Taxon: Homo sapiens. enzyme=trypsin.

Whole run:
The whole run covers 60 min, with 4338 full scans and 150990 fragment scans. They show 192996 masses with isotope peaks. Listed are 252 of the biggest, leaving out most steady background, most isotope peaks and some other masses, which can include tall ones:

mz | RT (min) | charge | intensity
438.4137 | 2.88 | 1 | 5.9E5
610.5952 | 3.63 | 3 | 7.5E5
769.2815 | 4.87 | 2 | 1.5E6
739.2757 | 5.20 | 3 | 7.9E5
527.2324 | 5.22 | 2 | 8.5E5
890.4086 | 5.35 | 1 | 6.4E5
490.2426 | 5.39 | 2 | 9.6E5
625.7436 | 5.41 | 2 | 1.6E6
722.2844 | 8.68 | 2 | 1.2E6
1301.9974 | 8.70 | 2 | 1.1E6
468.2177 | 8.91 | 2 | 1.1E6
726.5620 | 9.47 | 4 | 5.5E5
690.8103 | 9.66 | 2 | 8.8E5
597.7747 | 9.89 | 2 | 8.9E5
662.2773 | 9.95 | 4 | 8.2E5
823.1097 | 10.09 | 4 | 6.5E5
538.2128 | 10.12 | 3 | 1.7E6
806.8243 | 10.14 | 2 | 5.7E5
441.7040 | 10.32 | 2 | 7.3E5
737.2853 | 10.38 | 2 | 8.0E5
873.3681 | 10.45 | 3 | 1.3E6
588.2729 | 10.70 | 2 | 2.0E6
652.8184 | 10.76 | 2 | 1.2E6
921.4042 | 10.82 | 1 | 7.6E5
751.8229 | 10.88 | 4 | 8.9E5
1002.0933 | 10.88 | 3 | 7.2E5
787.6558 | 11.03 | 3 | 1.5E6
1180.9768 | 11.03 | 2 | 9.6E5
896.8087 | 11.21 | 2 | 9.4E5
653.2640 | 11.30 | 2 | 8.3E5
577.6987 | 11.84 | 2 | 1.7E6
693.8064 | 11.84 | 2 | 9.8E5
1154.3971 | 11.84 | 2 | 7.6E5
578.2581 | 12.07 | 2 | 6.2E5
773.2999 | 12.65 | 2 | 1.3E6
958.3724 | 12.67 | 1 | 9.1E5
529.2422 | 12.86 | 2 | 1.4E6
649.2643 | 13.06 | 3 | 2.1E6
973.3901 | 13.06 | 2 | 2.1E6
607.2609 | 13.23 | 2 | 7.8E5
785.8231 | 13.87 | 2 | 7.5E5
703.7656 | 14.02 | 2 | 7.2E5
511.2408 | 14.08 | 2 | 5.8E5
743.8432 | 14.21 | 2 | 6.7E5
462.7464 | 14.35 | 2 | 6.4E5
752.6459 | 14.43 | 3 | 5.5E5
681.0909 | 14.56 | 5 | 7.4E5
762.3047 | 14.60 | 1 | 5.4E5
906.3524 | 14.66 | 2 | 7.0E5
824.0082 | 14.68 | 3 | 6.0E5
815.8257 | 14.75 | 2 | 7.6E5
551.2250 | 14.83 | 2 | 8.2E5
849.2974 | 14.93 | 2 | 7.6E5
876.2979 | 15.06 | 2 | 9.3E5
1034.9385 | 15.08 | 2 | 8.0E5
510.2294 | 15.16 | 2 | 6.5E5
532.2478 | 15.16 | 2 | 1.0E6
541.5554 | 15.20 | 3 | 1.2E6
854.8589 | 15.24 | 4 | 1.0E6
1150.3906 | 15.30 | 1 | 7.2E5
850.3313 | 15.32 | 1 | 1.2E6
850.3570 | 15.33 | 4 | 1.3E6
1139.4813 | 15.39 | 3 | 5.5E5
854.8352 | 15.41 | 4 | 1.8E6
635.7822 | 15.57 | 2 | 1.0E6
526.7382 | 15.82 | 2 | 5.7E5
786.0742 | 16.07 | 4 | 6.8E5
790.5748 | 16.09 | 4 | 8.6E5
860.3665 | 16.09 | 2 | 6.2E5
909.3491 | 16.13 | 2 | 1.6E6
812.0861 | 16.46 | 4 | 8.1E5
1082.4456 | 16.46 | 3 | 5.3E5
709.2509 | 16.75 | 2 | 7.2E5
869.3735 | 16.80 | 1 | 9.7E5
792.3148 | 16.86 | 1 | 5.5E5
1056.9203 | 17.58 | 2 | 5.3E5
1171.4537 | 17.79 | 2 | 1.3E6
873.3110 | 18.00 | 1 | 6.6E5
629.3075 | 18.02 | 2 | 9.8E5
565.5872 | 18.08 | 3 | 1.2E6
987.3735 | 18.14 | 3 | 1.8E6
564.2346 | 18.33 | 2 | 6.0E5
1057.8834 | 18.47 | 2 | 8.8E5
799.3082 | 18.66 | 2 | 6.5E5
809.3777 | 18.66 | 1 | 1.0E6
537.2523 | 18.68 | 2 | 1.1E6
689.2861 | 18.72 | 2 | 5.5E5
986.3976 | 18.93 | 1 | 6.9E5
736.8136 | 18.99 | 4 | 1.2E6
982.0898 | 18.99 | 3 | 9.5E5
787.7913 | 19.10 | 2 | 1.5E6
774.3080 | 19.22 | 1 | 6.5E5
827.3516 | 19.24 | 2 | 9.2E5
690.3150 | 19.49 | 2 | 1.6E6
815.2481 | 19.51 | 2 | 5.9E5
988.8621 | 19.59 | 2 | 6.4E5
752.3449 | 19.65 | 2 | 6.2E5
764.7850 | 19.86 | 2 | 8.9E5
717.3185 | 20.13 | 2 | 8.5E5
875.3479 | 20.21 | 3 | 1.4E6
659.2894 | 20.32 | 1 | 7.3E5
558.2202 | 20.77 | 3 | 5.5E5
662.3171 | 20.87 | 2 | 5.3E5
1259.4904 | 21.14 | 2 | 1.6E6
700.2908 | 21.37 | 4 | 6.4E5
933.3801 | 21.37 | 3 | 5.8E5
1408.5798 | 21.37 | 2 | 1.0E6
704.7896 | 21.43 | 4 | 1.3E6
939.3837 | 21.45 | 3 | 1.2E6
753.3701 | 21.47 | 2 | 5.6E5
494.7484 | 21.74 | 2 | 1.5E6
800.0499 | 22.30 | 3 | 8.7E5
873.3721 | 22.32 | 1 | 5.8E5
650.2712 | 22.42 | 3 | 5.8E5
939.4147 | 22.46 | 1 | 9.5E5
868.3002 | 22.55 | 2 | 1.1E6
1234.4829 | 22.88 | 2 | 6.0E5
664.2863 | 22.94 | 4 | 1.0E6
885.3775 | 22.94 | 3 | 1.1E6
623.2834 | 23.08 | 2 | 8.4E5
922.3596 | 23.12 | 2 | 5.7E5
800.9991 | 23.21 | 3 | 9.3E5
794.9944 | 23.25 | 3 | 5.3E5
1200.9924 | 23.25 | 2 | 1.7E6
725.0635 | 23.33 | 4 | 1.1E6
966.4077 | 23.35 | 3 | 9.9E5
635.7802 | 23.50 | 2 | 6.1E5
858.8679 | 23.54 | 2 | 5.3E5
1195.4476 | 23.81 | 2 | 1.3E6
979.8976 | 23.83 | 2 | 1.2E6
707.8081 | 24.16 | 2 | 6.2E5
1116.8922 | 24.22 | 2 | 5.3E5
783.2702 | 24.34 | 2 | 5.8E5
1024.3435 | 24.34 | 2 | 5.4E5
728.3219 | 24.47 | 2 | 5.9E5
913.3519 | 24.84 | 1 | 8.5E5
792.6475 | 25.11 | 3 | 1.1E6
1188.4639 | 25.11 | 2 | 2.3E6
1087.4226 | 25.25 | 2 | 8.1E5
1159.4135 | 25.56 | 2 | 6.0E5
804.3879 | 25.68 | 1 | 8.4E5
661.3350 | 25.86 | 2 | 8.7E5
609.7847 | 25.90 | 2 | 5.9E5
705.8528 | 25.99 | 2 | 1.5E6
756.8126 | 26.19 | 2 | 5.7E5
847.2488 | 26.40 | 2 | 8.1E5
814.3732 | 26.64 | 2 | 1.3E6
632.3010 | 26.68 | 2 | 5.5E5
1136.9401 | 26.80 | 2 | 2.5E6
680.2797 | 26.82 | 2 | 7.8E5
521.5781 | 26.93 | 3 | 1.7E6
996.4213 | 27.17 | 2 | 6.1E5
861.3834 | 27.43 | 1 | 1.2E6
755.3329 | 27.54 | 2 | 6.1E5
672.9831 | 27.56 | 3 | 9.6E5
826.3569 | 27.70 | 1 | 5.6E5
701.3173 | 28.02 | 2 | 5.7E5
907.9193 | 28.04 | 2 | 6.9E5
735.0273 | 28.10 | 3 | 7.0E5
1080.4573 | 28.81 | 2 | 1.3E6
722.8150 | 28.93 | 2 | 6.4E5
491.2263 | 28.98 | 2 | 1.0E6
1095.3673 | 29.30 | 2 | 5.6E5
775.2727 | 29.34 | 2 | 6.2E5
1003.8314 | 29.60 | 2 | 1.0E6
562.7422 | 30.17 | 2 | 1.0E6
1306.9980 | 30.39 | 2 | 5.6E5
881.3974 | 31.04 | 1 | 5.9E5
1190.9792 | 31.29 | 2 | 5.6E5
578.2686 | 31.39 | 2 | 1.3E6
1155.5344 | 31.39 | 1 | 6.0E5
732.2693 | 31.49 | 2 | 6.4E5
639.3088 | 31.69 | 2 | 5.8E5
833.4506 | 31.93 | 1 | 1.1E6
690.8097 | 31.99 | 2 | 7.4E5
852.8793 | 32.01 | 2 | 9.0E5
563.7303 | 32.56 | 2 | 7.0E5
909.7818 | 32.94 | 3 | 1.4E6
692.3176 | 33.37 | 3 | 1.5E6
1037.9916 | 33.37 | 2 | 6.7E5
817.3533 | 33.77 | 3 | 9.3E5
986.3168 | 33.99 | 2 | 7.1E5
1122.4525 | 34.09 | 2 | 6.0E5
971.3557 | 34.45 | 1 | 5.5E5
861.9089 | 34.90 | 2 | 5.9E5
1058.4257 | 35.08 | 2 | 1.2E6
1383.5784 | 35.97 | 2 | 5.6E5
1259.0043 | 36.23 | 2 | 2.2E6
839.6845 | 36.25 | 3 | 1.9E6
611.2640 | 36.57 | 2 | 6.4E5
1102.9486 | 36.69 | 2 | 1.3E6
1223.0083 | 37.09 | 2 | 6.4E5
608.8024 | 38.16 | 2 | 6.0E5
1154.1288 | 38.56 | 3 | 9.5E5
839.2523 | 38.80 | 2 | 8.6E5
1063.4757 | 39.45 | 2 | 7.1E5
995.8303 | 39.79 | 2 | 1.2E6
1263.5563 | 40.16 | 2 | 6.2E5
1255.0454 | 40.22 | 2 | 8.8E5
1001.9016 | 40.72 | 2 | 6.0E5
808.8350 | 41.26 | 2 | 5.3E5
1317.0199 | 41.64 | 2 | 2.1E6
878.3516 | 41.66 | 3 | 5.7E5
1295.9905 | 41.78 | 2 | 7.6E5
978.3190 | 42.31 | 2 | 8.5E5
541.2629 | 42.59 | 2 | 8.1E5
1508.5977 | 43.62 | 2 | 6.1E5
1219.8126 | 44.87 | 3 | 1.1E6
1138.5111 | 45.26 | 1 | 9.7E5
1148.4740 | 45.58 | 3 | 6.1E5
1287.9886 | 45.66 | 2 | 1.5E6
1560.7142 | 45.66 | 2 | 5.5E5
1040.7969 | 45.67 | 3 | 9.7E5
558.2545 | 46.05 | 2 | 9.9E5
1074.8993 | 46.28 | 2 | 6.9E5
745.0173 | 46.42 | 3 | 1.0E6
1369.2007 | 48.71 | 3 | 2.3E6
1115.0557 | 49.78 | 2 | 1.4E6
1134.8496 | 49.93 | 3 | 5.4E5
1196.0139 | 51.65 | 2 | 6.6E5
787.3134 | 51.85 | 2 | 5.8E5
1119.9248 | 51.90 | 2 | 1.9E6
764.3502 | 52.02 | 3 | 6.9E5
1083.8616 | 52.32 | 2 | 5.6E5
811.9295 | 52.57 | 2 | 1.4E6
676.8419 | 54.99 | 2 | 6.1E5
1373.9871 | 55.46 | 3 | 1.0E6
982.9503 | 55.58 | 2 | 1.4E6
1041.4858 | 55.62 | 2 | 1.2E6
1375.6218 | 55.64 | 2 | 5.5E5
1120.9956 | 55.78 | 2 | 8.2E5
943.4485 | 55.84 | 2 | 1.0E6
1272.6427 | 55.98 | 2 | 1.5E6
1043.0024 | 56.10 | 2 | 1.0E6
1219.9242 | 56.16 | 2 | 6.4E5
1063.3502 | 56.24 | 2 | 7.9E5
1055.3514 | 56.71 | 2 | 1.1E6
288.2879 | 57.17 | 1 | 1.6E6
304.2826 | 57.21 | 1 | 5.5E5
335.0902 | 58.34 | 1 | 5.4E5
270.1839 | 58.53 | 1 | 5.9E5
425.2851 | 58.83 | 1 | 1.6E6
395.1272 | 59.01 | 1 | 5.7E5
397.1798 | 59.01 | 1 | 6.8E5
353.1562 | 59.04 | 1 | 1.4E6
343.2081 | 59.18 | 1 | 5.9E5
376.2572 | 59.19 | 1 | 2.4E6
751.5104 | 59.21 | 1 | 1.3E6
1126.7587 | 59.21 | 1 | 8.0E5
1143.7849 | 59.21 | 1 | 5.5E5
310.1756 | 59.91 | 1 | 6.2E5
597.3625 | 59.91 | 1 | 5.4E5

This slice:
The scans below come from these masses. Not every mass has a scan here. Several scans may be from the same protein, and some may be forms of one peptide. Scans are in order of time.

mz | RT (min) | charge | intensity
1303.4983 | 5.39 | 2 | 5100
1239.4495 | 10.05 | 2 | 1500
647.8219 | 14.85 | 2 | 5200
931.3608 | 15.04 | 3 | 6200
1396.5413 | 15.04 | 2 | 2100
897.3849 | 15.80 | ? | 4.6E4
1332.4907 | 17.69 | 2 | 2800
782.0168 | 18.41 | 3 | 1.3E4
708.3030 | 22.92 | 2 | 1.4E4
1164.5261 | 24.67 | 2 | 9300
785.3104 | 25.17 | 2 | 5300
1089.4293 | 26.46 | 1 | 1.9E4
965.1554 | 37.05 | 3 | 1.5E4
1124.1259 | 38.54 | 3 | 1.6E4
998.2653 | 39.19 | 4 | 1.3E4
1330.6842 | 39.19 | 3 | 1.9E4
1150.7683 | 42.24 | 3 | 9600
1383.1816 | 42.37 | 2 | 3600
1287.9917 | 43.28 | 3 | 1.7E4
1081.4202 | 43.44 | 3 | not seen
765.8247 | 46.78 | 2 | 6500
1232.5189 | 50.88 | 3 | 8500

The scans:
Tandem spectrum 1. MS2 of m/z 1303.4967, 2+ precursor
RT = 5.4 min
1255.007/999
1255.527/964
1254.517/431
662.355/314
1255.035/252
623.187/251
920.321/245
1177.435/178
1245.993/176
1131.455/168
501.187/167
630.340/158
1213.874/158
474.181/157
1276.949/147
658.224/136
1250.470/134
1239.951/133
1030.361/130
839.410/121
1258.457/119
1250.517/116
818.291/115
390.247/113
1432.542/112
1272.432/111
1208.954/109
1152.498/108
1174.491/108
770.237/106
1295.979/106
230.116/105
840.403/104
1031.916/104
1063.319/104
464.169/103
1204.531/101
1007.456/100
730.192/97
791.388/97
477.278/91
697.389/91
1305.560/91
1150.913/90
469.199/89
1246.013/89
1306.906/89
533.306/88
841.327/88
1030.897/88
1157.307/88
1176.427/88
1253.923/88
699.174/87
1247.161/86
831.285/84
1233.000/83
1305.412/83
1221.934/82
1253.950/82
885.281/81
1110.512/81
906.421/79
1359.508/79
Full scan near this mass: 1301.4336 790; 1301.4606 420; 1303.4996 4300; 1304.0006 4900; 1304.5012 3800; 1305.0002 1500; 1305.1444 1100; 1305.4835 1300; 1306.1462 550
Ion assignments:
y5: 533.306
y6: 662.355
y7: 791.388
y9: 1007.456
y19++: 1131.455
b2: 230.116
b10: 1176.427
b12: 1432.542
y11-H3PO4: 1204.531
b6-H2O: 658.224
b9-NH3: 1030.361
b21-NH3++: 1221.934
precursor-H3PO4++: 1254.517
First choice: TQDSDENEQEQQS(+79.97)DTEEGSNKK (confidence 80%) or TQDSDENEQEQQSDT(+79.97)EEGSNKK (confidence 10%)
The doubt is over which residue is modified.
From: Protein phosphatase 1 regulatory subunit 12A (PPP1R12A, O14974)

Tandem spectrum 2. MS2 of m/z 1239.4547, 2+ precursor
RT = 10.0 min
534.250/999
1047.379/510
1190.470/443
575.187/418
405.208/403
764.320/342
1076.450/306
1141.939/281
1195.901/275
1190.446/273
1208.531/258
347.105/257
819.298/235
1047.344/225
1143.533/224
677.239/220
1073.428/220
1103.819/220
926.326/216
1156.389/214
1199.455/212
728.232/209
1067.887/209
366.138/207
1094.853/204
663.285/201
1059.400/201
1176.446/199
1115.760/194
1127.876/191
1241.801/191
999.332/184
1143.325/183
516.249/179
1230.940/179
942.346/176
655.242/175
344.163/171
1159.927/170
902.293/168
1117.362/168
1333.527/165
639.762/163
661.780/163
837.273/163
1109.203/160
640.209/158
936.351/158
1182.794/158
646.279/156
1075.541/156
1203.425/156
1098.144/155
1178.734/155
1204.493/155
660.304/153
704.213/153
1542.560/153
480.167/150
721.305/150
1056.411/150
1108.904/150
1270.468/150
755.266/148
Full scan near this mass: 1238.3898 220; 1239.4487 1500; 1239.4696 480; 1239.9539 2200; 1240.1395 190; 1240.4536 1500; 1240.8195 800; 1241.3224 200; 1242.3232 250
Ion assignments:
y4: 405.208
y5: 534.250
y6: 663.285
b9: 1047.379
y5-H2O: 516.249
y10-H3PO4: 1076.450
y11-H3PO4: 1204.493
y12-H3PO4: 1333.527
y13-NH3: 1542.560
b8-NH3: 902.293
precursor-H3PO4++: 1190.470
precursor-NH3++: 1230.940
First choice: TQDSDENEQEQQS(+79.97)DTEEGSNK (confidence 85%) or TQDSDENEQEQQSDT(+79.97)EEGSNK (confidence 5%)
The doubt is over which residue is modified.
From: Protein phosphatase 1 regulatory subunit 12A (PPP1R12A, O14974)

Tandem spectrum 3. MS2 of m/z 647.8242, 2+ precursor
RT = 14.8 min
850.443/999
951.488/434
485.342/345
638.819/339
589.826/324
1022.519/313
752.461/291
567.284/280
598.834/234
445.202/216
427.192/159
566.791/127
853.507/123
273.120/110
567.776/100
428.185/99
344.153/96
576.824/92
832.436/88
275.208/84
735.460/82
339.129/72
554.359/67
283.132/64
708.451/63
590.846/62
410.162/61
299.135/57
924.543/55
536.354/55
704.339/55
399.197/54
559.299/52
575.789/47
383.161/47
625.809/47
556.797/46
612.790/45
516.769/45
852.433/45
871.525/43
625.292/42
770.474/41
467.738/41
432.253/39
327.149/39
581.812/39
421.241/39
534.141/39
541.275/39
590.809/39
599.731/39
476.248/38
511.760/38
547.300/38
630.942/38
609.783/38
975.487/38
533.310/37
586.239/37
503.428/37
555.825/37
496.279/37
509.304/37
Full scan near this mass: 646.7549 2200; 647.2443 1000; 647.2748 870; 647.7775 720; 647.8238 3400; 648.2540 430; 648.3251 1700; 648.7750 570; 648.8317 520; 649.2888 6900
Ion assignments:
y2: 275.208
y4: 485.342
y7: 850.443
y8: 951.488
y8++: 476.248
y9: 1022.519
y9++: 511.760
y10++: 575.789
b3: 273.120
b4: 344.153
b5: 445.202
y5-H3PO4: 554.359
y7-H3PO4: 752.461
y7-H2O: 832.436
y8-H3PO4: 853.507
y8-NH3++: 467.738
y9-H3PO4: 924.543
y10-H2O++: 566.791
y10-NH3++: 567.284
b5-H2O: 427.192
b5-NH3: 428.185
b7-H2O: 625.292
precursor-H3PO4++: 598.834
precursor-H2O++: 638.819
int. PTS(+79.97)PIK: 704.339
First choice: SGQATPTS(+79.97)PIKK (confidence 98%)
From: Protein phosphatase 1 regulatory subunit 12A (PPP1R12A, O14974)

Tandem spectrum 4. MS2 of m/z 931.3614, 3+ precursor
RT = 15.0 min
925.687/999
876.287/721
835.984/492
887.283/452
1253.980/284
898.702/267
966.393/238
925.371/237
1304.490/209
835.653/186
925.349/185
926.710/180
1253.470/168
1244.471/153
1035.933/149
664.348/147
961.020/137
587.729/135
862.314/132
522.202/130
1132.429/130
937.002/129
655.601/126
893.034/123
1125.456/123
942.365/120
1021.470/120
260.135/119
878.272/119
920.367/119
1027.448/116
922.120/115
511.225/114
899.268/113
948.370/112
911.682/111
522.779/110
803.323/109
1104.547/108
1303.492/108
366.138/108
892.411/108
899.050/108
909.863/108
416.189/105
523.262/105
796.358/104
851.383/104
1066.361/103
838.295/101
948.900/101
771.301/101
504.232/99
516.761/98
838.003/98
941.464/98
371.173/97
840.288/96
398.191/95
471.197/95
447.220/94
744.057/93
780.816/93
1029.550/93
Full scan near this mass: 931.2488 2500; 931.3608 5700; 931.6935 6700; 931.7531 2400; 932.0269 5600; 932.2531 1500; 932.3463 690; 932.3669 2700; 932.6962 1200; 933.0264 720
Ion assignments:
y9++: 504.232
y10++: 587.729
y21+++: 835.653
y22++: 1303.492
b3: 416.189
b7: 862.314
y13-H2O++: 771.301
a2: 260.135
precursor-H3PO4+++: 898.702
precursor-H2O+++: 925.349
precursor-NH3+++: 925.687
y21+++ iso1: 835.984
First choice: WTQDSDENEQEQQS(+79.97)DTEEGSNKK (confidence 25%) or WTQDSDENEQEQQSDTEEGS(+79.97)NKK (confidence 25%) or WTQDSDENEQEQQSDT(+79.97)EEGSNKK (confidence 5%)
The doubt is over which residue is modified.
From: Protein phosphatase 1 regulatory subunit 12A (PPP1R12A, O14974), if the peptide is right

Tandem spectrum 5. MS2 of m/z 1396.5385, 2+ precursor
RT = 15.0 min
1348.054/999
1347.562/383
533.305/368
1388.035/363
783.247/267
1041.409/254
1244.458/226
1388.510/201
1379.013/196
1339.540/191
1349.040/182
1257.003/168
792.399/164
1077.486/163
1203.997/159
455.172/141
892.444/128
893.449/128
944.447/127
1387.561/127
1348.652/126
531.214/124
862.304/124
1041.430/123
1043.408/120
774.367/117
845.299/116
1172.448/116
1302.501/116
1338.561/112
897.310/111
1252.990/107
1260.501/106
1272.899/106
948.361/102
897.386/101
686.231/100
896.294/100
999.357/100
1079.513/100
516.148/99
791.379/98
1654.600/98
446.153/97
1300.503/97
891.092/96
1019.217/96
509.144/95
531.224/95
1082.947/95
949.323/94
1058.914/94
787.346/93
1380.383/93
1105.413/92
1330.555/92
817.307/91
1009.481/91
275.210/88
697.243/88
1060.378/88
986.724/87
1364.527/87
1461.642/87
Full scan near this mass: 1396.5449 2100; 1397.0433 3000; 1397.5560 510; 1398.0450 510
Ion assignments:
y2: 275.210
y5: 533.305
y7: 791.379
y8: 892.444
y11: 1302.501
y21++: 1252.990
b4: 531.224
b9: 1105.413
y7-NH3: 774.367
y13-H3PO4: 1461.642
y21-H3PO4++: 1203.997
y21-NH3++: 1244.458
b7-NH3: 845.299
precursor-H3PO4++: 1347.562
precursor-H2O++: 1387.561
precursor-NH3++: 1388.035
int. QDSD: 446.153
y8 iso1: 893.449
precursor-H3PO4++ iso1: 1348.054
First choice: WTQDSDENEQEQQS(+79.97)DTEEGSNKK (confidence 90%)
From: Protein phosphatase 1 regulatory subunit 12A (PPP1R12A, O14974)

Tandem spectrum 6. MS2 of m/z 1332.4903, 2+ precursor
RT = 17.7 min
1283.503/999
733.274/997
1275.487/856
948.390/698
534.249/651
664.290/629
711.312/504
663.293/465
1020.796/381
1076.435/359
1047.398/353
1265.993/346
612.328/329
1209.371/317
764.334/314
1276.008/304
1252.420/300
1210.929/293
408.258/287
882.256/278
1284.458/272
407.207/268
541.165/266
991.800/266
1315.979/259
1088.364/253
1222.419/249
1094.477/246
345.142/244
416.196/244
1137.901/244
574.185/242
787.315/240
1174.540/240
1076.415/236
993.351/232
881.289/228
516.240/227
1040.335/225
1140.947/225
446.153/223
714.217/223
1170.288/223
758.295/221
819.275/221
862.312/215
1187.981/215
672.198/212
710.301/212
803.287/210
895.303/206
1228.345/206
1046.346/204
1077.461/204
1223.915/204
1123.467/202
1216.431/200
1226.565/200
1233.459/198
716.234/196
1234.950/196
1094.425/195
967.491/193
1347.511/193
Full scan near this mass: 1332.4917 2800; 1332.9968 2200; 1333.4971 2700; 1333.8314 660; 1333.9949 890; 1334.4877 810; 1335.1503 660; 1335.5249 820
Relative to scan 2, this peptide measures about 186.07 Da heavier. Recurring here: that scan's y5 and y6. Moved by the same mass: scan 2's b9 to 1233.459 (b10 here).
Ion assignments:
y5: 534.249
y6: 663.293
y7: 764.334
y9: 1046.346
b3: 416.196
b6: 733.274
b7: 862.312
b10: 1233.459
y5-H2O: 516.240
y9-H3PO4: 948.390
y10-H3PO4: 1076.435
y11-H2O: 1284.458
b6-NH3: 716.234
b9-NH3: 1088.364
b10-NH3: 1216.431
precursor-H3PO4++: 1283.503
int. QDSD: 446.153
First choice: WTQDSDENEQEQQS(+79.97)DTEEGSNK (confidence 90%)
From: Protein phosphatase 1 regulatory subunit 12A (PPP1R12A, O14974)

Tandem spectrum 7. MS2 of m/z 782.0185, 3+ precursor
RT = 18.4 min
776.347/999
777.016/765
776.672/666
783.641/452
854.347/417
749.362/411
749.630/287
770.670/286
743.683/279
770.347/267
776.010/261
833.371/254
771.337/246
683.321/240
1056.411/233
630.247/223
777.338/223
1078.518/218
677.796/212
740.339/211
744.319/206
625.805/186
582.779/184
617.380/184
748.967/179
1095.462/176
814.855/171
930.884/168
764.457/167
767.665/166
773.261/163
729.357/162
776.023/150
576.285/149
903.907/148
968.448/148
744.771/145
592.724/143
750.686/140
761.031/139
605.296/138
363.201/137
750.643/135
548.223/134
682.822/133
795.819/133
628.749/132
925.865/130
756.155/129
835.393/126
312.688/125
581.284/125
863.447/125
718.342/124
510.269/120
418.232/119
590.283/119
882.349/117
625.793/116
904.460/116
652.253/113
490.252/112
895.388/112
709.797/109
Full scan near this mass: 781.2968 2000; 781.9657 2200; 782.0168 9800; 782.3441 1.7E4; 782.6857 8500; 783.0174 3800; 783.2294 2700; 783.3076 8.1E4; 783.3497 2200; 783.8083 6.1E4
Ion assignments:
y6: 718.342
y7: 833.371
b6: 749.362
b9: 1078.518
b10++: 590.283
b11++: 625.805
b12++: 682.822
b7-H3PO4: 764.457
b10-H2O++: 581.284
precursor-H2O+++: 776.023
precursor-NH3+++: 776.347
First choice: DKKS(+79.97)PLIESTANM(+15.99)DNNQSQK (confidence 90%)
From: Protein phosphatase 1 regulatory subunit 12A (PPP1R12A, O14974)

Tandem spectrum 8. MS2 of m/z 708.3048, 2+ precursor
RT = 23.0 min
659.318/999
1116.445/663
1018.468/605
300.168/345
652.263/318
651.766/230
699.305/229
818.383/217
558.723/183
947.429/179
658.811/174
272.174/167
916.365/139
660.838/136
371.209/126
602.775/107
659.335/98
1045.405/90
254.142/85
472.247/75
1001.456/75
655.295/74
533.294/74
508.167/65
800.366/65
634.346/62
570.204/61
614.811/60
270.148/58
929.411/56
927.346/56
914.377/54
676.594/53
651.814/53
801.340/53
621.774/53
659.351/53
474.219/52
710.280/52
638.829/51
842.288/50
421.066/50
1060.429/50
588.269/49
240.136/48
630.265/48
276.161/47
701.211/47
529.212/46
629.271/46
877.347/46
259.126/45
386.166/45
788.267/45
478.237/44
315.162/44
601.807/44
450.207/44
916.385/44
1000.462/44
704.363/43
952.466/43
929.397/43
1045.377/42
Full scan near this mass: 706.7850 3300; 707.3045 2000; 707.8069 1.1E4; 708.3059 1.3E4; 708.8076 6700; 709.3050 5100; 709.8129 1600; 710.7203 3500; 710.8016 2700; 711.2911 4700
Ion assignments:
y2: 276.161
y4: 533.294
y5: 634.346
y6: 801.340
y7: 916.365
y8: 1045.405
y9: 1116.445
y9++: 558.723
y10++: 651.766
b2: 300.168
b3: 371.209
y2-NH3: 259.126
y7-H3PO4: 818.383
y8-H3PO4: 947.429
y8-H3PO4++: 474.219
y9-H3PO4: 1018.468
y10-H3PO4++: 602.775
b8-H3PO4: 914.377
a2: 272.174
precursor-H3PO4++: 659.318
precursor-H2O++: 699.305
y10++ iso1: 652.263
First choice: LWAEDS(+79.97)TEKEK (confidence 85%) or LWAEDST(+79.97)EKEK (confidence 10%)
The doubt is over which residue is modified.
From: Protein phosphatase 1 regulatory subunit 12A (PPP1R12A, O14974)

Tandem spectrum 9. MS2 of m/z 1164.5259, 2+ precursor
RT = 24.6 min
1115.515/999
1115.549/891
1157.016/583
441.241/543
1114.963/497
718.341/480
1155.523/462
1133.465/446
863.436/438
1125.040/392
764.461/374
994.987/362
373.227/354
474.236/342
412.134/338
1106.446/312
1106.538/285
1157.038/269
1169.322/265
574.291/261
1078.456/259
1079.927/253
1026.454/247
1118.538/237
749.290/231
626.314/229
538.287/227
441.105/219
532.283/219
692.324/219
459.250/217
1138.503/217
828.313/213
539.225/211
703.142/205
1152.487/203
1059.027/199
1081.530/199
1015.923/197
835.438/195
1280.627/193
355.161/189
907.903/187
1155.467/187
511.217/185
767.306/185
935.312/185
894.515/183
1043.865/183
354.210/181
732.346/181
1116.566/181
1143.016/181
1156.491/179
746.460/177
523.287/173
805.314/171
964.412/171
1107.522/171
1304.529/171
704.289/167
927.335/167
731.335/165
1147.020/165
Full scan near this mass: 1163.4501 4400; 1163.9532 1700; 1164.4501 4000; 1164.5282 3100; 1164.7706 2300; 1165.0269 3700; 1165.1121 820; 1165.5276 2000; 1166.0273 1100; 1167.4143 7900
Ion assignments:
y6: 718.341
y8: 964.412
y9: 1078.456
b4: 539.225
b3-H2O: 354.210
b4-H3PO4: 441.241
b6-H2O: 731.335
b6-NH3: 732.346
b7-H3PO4: 764.461
precursor-H3PO4++: 1115.549
precursor-H2O++: 1155.523
First choice: DKKS(+79.97)PLIESTANMDNNQSQK (confidence 70%) or DKKSPLIES(+79.97)TANMDNNQSQK (confidence 15%)
The doubt is over which residue is modified.
From: Protein phosphatase 1 regulatory subunit 12A (PPP1R12A, O14974)

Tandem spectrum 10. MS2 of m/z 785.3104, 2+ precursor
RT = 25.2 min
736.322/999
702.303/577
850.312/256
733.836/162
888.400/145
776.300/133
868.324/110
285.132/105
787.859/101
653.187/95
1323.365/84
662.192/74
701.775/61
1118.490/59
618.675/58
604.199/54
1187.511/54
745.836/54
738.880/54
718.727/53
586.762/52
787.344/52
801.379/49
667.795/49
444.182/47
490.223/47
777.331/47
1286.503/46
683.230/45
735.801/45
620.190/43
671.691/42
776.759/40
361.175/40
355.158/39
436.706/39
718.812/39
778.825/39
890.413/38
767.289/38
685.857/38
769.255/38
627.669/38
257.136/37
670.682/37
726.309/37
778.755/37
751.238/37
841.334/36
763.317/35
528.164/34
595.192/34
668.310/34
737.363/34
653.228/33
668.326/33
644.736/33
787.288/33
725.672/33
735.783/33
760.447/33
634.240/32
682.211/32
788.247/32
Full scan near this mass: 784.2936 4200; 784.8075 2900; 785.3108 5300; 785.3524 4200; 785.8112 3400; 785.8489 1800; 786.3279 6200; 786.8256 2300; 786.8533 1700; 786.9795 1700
Ion assignments:
y3: 361.175
y4: 490.223
y6: 702.303
y7: 801.379
y8: 888.400
y10: 1118.490
b2: 285.132
b5: 682.211
b6: 769.255
b7: 868.324
y11-H3PO4: 1187.511
y11-H2O++: 634.240
y12-H3PO4++: 667.795
b6-H2O: 751.238
b7-H2O: 850.312
a2: 257.136
precursor-H3PO4++: 736.322
precursor-H2O++: 776.300
First choice: HFS(+79.97)TESVPDEEGR (confidence 98%)
From: Microtubule-associated serine/threonine-protein kinase 2 (MAST2, Q6P0Q8)

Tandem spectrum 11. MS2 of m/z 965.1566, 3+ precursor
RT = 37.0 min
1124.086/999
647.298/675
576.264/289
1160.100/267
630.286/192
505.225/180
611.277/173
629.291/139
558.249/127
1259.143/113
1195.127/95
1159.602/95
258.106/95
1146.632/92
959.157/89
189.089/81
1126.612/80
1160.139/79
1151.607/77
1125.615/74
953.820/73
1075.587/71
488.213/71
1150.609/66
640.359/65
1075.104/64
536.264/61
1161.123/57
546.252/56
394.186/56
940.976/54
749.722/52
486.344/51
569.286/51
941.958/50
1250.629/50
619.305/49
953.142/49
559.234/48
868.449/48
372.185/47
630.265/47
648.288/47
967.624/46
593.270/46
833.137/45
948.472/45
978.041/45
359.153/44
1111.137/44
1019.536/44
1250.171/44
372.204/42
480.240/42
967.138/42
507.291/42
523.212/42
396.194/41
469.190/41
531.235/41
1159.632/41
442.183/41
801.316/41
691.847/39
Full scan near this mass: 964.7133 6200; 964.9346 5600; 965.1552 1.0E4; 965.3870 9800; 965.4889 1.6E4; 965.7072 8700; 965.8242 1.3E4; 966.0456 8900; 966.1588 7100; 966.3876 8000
Ion assignments:
y10: 1150.609
y18++: 940.976
y22++: 1124.086
y23++: 1159.602
y24++: 1195.127
y25++: 1259.143
b2: 189.089
b5: 505.225
b6: 576.264
b7: 647.298
y22-H3PO4++: 1075.104
y25-H2O++: 1250.171
y25-NH3++: 1250.629
b3-H2O: 258.106
b4-H2O: 359.153
b6-H2O: 558.249
b6-NH3: 559.234
b7-H2O: 629.291
b7-NH3: 630.265
a7: 619.305
precursor-H2O+++: 959.157
int. TQAA: 372.185
y10 iso1: 1151.607
First choice: TSSTQAAPVAVTTPTVSSGQATPTS(+79.97)PIKK (confidence 30%) or TSSTQAAPVAVTTPTVSSGQAT(+79.97)PTSPIKK (confidence 20%) or TSSTQAAPVAVTTPTVSS(+79.97)GQATPTSPIKK (confidence 10%) or TSSTQAAPVAVTTPTVS(+79.97)SGQATPTSPIKK (confidence 10%)
The doubt is over which residue is modified.
From: Protein phosphatase 1 regulatory subunit 12A (PPP1R12A, O14974), if the peptide is right

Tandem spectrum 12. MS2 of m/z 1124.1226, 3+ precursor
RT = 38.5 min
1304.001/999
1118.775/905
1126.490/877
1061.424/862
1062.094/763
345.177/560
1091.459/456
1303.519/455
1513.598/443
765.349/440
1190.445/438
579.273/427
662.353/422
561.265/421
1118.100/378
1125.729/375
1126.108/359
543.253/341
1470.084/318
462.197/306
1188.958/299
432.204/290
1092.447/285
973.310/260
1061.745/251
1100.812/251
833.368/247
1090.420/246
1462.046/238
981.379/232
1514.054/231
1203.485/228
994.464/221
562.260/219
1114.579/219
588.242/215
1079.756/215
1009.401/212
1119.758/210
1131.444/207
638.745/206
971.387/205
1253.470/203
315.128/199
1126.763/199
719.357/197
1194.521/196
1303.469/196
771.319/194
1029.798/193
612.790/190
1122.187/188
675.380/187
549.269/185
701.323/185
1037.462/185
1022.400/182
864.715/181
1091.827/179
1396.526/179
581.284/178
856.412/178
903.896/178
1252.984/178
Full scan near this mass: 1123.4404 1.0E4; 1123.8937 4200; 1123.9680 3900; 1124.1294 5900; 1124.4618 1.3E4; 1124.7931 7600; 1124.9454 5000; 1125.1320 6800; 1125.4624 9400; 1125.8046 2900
Ion assignments:
y6: 662.353
y19++: 1131.444
y20++: 1188.958
y21++: 1252.984
y22++: 1303.519
y23++: 1396.526
y24++: 1470.084
y25++: 1513.598
y27+++: 1061.424
b4: 345.177
b5: 432.204
b6: 579.273
b7: 765.349
b9: 994.464
y13-H2O++: 771.319
b6-H2O: 561.265
b10-NH3: 1092.447
precursor-H3PO4+++: 1091.459
precursor-H2O+++: 1118.100
First choice: STGVSFWTQDSDENEQEQQS(+79.97)DTEEGSNKK (confidence 70%) or STGVSFWTQDSDENEQEQQSDT(+79.97)EEGSNKK (confidence 15%)
The doubt is over which residue is modified.
From: Protein phosphatase 1 regulatory subunit 12A (PPP1R12A, O14974), if the peptide is right

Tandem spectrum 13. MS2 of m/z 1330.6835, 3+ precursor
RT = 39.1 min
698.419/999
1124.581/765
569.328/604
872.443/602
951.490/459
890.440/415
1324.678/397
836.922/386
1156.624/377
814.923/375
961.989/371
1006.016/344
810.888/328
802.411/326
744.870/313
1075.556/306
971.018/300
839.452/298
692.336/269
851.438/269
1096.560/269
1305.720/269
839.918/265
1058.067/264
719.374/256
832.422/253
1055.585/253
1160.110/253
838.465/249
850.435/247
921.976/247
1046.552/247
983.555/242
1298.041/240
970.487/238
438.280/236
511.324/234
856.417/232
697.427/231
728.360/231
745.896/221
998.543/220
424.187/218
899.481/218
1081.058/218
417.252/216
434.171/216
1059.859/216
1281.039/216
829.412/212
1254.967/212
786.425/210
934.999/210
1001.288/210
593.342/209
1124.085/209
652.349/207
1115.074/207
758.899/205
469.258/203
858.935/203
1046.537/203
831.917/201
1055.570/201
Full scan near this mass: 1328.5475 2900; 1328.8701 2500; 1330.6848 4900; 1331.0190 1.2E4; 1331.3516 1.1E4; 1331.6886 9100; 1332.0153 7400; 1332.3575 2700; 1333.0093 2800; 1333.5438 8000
Ion assignments:
y5: 652.349
y7: 850.435
y8: 951.490
y16++: 839.918
y17++: 890.440
y21++: 1075.556
y22++: 1124.085
b5: 511.324
b7: 697.427
b10: 983.555
b17++: 836.922
b18++: 872.443
b21++: 1006.016
b22++: 1055.570
b24++: 1156.624
y7-H2O: 832.422
y22-H2O++: 1115.074
b20-NH3++: 961.989
b22-H2O++: 1046.552
precursor-H3PO4+++: 1298.041
precursor-H2O+++: 1324.678
int. PLASVT: 569.328
y7 iso1: 851.438
First choice: TKPLASVTNANTSSTQAAPVAVTTPTVSSGQATPTS(+79.97)PIKK (confidence 80%) or TKPLASVTNANTSSTQAAPVAVTTPTVSSGQATPT(+79.97)SPIKK (confidence 5%)
The doubt is over which residue is modified.
From: Protein phosphatase 1 regulatory subunit 12A (PPP1R12A, O14974)

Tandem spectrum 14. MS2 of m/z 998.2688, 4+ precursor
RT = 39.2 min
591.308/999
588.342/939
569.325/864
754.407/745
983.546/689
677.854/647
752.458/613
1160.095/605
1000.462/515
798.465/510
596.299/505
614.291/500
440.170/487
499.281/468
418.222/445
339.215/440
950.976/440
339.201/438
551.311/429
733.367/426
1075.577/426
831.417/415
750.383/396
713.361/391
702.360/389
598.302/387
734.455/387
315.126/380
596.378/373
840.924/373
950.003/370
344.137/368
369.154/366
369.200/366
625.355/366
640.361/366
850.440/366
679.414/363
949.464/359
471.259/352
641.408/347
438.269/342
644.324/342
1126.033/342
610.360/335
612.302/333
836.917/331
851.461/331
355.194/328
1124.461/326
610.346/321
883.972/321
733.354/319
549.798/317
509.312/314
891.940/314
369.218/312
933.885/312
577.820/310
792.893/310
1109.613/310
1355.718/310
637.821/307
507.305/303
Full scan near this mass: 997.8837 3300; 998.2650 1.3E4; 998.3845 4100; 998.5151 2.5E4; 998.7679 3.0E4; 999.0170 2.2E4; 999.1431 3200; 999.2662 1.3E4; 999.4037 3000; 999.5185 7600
Ion assignments:
y7: 850.440
b8: 798.465
b10: 983.546
b17++: 836.917
y7-H3PO4: 752.458
y11-H3PO4: 1109.613
y16-NH3++: 831.417
b7-H2O: 679.414
b12-NH3++: 591.308
b14-H2O++: 677.854
b16-NH3++: 792.893
int. AAPV: 339.201
int. PLASVT: 569.325
First choice: TKPLASVTNANTSSTQAAPVAVTTPTVSSGQATPTS(+79.97)PIKK (confidence 55%) or TKPLASVTNANTSSTQAAPVAVTTPTVSSGQATPT(+79.97)SPIKK (confidence 5%)
The doubt is over which residue is modified.
From: Protein phosphatase 1 regulatory subunit 12A (PPP1R12A, O14974), if the peptide is right

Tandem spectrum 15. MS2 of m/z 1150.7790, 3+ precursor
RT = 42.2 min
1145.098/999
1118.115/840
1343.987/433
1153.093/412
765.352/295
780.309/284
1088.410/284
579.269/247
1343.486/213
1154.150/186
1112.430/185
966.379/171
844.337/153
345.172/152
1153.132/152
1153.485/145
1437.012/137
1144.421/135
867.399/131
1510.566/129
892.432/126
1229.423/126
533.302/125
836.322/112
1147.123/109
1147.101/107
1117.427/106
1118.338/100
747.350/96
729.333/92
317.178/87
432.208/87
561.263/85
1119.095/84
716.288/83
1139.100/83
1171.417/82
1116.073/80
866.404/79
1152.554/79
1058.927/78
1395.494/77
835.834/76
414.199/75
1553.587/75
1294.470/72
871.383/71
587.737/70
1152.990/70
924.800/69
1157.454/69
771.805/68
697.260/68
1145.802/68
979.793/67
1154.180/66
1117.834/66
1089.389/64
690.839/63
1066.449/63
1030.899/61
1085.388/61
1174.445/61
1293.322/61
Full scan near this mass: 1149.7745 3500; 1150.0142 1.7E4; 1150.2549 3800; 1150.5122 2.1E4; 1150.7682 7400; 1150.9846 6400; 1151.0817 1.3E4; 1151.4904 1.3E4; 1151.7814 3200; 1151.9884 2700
Ion assignments:
y5: 533.302
y8: 892.432
y10: 1174.445
y10++: 587.737
y13++: 780.309
y14++: 844.337
y19++: 1171.417
y22++: 1343.486
y25++: 1553.587
b4: 345.172
b5: 432.208
b6: 579.269
b7: 765.352
b8: 866.404
y10-NH3: 1157.454
y13-NH3++: 771.805
y14-NH3++: 835.834
y22-H3PO4++: 1294.470
b5-H2O: 414.199
b6-H2O: 561.263
b7-H2O: 747.350
a4: 317.178
precursor-H3PO4+++: 1118.115
precursor-NH3+++: 1145.098
y22++ iso1: 1343.987
First choice: STGVSFWTQDS(+79.97)DENEQEQQS(+79.97)DTEEGSNKK (confidence 85%)
From: Protein phosphatase 1 regulatory subunit 12A (PPP1R12A, O14974)

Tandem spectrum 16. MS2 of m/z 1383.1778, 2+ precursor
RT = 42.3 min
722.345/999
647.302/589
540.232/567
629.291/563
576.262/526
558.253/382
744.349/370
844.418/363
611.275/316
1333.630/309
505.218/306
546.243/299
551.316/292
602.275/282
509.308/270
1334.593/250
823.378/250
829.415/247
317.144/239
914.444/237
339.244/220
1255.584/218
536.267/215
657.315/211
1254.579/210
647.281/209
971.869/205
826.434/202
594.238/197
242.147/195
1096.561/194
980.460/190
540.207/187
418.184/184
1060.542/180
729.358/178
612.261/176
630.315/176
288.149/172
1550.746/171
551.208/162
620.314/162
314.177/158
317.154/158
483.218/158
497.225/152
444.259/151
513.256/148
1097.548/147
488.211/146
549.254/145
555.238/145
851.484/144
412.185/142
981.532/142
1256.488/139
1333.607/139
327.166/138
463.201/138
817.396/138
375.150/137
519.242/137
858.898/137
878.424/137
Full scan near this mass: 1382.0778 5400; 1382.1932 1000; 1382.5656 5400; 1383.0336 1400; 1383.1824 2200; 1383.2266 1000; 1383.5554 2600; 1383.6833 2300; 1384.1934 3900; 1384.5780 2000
Ion assignments:
y6: 722.345
y7: 823.378
y15: 1550.746
b5: 505.218
b6: 576.262
b7: 647.302
b8: 744.349
b10: 914.444
y10-H3PO4: 981.532
y16-H2O++: 817.396
b6-H2O: 558.253
b7-H2O: 629.291
b12-H2O: 1096.561
b12-NH3: 1097.548
int. STQ: 317.144
First choice: TSSTQAAPVAVTTPTVSSGQATPTS(+79.97)PIK (confidence 80%) or TSSTQAAPVAVTTPTVSSGQATPT(+79.97)SPIK (confidence 5%)
The doubt is over which residue is modified.
From: Protein phosphatase 1 regulatory subunit 12A (PPP1R12A, O14974)

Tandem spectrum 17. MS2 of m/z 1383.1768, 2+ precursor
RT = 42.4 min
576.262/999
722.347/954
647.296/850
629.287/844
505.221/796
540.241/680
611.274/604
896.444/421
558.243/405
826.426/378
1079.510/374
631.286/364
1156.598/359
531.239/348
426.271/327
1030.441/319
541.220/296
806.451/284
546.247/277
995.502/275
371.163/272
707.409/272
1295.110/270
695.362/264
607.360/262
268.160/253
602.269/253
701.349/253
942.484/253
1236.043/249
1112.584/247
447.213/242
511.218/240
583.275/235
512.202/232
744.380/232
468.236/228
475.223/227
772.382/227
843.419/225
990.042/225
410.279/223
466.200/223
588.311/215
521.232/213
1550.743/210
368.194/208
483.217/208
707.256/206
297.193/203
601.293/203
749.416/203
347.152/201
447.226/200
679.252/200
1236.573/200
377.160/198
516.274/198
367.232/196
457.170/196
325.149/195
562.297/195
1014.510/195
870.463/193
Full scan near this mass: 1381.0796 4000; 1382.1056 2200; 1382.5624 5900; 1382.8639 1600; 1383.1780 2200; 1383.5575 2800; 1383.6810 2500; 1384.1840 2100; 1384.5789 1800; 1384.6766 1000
Ion assignments:
y6: 722.347
y10: 1079.510
y15: 1550.743
b5: 505.221
b6: 576.262
b7: 647.296
b9: 843.419
y4-H3PO4: 426.271
b6-H2O: 558.243
b7-H2O: 629.287
b10-H2O: 896.444
b11-H2O: 995.502
int. PVAV: 367.232
int. QAAP: 368.194
First choice: TSSTQAAPVAVTTPTVSSGQATPTS(+79.97)PIK (confidence 90%)
From: Protein phosphatase 1 regulatory subunit 12A (PPP1R12A, O14974)

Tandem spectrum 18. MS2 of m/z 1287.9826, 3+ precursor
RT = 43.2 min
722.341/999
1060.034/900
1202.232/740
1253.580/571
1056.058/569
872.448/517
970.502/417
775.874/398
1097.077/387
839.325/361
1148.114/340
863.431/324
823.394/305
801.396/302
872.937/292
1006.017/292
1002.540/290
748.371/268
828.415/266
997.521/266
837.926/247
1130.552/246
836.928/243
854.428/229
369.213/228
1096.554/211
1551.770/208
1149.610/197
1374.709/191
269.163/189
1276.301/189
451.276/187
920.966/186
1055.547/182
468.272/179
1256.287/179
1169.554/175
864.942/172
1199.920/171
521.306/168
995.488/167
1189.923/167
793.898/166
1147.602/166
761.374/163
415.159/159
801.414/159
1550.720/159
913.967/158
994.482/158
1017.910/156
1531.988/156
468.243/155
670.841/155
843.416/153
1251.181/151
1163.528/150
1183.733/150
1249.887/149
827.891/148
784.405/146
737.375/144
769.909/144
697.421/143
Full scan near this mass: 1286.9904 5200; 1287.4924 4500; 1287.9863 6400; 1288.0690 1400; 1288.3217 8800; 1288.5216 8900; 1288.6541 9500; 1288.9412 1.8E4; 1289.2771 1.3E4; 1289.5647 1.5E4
Ion assignments:
y6: 722.341
y7: 823.394
y12: 1253.580
y15: 1550.720
y15++: 775.874
y21++: 1060.034
b7: 697.421
b15++: 737.375
b16++: 801.414
b17++: 836.928
b18++: 872.448
b19++: 920.966
b20++: 970.502
b21++: 1006.017
b22++: 1055.547
b17-NH3++: 828.415
b18-H2O++: 863.431
b21-NH3++: 997.521
b23-H2O++: 1097.077
b24-H2O++: 1147.602
b24-NH3++: 1148.114
int. PLAS: 369.213
First choice: TKPLASVTNANTSSTQAAPVAVTTPTVSSGQATPTS(+79.97)PIK (confidence 80%) or TKPLASVTNANTSSTQAAPVAVTTPTVSSGQATPT(+79.97)SPIK (confidence 10%)
The doubt is over which residue is modified.
From: Protein phosphatase 1 regulatory subunit 12A (PPP1R12A, O14974)

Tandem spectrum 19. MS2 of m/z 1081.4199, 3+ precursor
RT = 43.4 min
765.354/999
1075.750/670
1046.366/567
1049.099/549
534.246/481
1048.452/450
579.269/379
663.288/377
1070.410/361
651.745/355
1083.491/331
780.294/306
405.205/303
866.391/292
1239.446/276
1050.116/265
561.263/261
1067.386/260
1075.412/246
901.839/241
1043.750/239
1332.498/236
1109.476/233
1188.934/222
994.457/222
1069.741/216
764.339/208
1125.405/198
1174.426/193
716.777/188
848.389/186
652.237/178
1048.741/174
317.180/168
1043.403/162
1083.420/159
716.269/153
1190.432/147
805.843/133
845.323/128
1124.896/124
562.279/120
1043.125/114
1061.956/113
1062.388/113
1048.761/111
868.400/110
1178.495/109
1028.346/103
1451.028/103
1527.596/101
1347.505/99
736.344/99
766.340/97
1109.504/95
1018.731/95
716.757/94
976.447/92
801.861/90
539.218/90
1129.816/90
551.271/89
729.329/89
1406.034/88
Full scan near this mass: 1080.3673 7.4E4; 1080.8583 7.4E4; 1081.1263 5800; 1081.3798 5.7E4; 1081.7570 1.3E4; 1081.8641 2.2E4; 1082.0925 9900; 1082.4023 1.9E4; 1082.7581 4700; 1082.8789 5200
Relative to scan 15, this peptide measures about 208.08 Da lighter. Recurring here: that scan's b6, b7 and b8. Shifted by that mass, divided by the ion's charge: scan 15's y19++ to 1067.386 (y18++ here), y22++ to 1239.446 (y21++ here).
Ion assignments:
y4: 405.205
y5: 534.246
y6: 663.288
y7: 764.339
y9: 1046.366
y10: 1174.426
y11++: 651.745
y12++: 716.269
y13++: 780.294
y15++: 901.839
y18++: 1067.386
y19++: 1124.896
y20++: 1188.934
y21++: 1239.446
y22++: 1332.498
y23++: 1406.034
y26++: 1527.596
y26+++: 1018.731
b6: 579.269
b7: 765.354
b8: 866.391
b9: 994.457
b10: 1109.476
y9-H2O: 1028.346
b6-H2O: 561.263
b8-H2O: 848.389
b9-H2O: 976.447
b11-H2O: 1178.495
precursor-H3PO4+++: 1048.761
precursor-H2O+++: 1075.412
precursor-NH3+++: 1075.750
y12++ iso1: 716.777
y19++ iso1: 1125.405
First choice: STGVSFWTQDSDENEQEQQS(+79.97)DTEEGSNK (confidence 98%)
From: Protein phosphatase 1 regulatory subunit 12A (PPP1R12A, O14974)

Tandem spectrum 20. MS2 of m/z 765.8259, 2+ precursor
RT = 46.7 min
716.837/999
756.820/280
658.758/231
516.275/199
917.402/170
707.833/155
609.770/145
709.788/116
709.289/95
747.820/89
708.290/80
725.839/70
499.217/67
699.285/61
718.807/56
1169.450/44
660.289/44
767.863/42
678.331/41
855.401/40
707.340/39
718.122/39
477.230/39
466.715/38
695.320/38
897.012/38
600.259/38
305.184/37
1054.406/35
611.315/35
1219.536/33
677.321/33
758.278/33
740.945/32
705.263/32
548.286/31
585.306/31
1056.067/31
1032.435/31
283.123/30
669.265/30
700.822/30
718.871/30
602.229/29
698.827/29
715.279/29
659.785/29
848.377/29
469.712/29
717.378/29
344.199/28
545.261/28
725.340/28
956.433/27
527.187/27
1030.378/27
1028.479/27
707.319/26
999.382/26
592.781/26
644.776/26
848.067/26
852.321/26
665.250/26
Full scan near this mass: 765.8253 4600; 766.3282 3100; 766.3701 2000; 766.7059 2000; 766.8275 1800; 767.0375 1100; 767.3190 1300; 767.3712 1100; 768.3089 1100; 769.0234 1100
Ion assignments: none made
First choice: unknown

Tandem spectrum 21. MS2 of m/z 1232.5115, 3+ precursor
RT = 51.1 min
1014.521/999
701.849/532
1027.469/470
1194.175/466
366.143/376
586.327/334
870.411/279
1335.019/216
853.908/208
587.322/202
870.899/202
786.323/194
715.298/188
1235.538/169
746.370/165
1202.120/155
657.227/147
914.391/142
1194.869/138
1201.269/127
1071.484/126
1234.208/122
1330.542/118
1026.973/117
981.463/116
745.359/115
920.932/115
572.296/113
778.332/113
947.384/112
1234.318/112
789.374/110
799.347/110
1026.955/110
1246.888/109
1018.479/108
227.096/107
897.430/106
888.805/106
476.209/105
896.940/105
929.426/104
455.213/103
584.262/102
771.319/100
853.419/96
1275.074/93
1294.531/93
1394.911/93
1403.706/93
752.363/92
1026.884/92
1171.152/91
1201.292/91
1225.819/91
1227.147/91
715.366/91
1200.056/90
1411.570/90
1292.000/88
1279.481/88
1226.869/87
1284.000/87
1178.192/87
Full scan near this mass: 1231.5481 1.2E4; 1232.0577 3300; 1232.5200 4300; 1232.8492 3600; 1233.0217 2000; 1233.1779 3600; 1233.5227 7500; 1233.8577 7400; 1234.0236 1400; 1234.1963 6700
Ion assignments:
y17++: 870.411
y18++: 920.932
y20++: 1026.973
y25++: 1335.019
y33+++: 1194.175
b4: 455.213
b5: 584.262
b6: 715.298
b7: 786.323
b8: 914.391
b9: 1027.469
First choice: DPLEEMAQLSSC(+57.02)DS(+79.97)PDTPETDDSIEGHGASLPSK (confidence 70%) or DPLEEMAQLSS(+79.97)C(+57.02)DSPDTPETDDSIEGHGASLPSK (confidence 10%) or DPLEEMAQLS(+79.97)SC(+57.02)DSPDTPETDDSIEGHGASLPSK (confidence 5%)
The doubt is over which residue is modified.
From: Microtubule-associated serine/threonine-protein kinase 2 (MAST2, Q6P0Q8)

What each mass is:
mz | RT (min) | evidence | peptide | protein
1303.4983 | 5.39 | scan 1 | TQDSDENEQEQQS(+79.97)DTEEGSNKK (site uncertain) | PPP1R12A
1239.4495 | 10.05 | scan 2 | TQDSDENEQEQQS(+79.97)DTEEGSNK (site uncertain) | PPP1R12A
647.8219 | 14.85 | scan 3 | SGQATPTS(+79.97)PIKK | PPP1R12A
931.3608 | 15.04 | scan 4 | WTQDSDENEQEQQS(+79.97)DTEEGSNKK (only a guess) | PPP1R12A, if the peptide is right
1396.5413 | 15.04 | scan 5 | WTQDSDENEQEQQS(+79.97)DTEEGSNKK | PPP1R12A
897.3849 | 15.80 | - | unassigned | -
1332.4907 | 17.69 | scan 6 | WTQDSDENEQEQQS(+79.97)DTEEGSNK | PPP1R12A
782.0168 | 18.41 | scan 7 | DKKS(+79.97)PLIESTANM(+15.99)DNNQSQK | PPP1R12A
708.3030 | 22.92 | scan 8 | LWAEDS(+79.97)TEKEK (site uncertain) | PPP1R12A
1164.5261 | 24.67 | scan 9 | DKKS(+79.97)PLIESTANMDNNQSQK (site uncertain) | PPP1R12A
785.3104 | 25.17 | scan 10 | HFS(+79.97)TESVPDEEGR | MAST2
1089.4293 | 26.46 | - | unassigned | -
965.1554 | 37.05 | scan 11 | TSSTQAAPVAVTTPTVSSGQATPTS(+79.97)PIKK (only a guess) | PPP1R12A, if the peptide is right
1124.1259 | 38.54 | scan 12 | STGVSFWTQDSDENEQEQQS(+79.97)DTEEGSNKK (uncertain) | PPP1R12A, if the peptide is right
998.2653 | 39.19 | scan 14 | TKPLASVTNANTSSTQAAPVAVTTPTVSSGQATPTS(+79.97)PIKK (uncertain) | PPP1R12A, if the peptide is right
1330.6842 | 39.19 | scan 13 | TKPLASVTNANTSSTQAAPVAVTTPTVSSGQATPTS(+79.97)PIKK (site uncertain) | PPP1R12A
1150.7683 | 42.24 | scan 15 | STGVSFWTQDS(+79.97)DENEQEQQS(+79.97)DTEEGSNKK | PPP1R12A
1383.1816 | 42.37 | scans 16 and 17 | TSSTQAAPVAVTTPTVSSGQATPTS(+79.97)PIK | PPP1R12A
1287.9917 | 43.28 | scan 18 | TKPLASVTNANTSSTQAAPVAVTTPTVSSGQATPTS(+79.97)PIK (site uncertain) | PPP1R12A
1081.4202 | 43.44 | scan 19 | STGVSFWTQDSDENEQEQQS(+79.97)DTEEGSNK | PPP1R12A
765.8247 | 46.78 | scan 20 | unassigned | -
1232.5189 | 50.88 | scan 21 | DPLEEMAQLSSC(+57.02)DS(+79.97)PDTPETDDSIEGHGASLPSK (site uncertain) | MAST2

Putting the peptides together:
- Scans 1, 2, 3, 5, 6, 7, 8, 9, 13, 15, 16, 17, 18 and 19: 12 peptides of Protein phosphatase 1 regulatory subunit 12A (PPP1R12A, O14974). These scans cover residues 296-315, 374-413, 613-623 and 852-880 of its 1030 residues. Scans 4, 11, 12 and 14 may belong here too.
- Scans 10 and 21: 2 peptides of Microtubule-associated serine/threonine-protein kinase 2 (MAST2, Q6P0Q8). These scans cover residues 276-288 and 471-504 of its 1798 residues.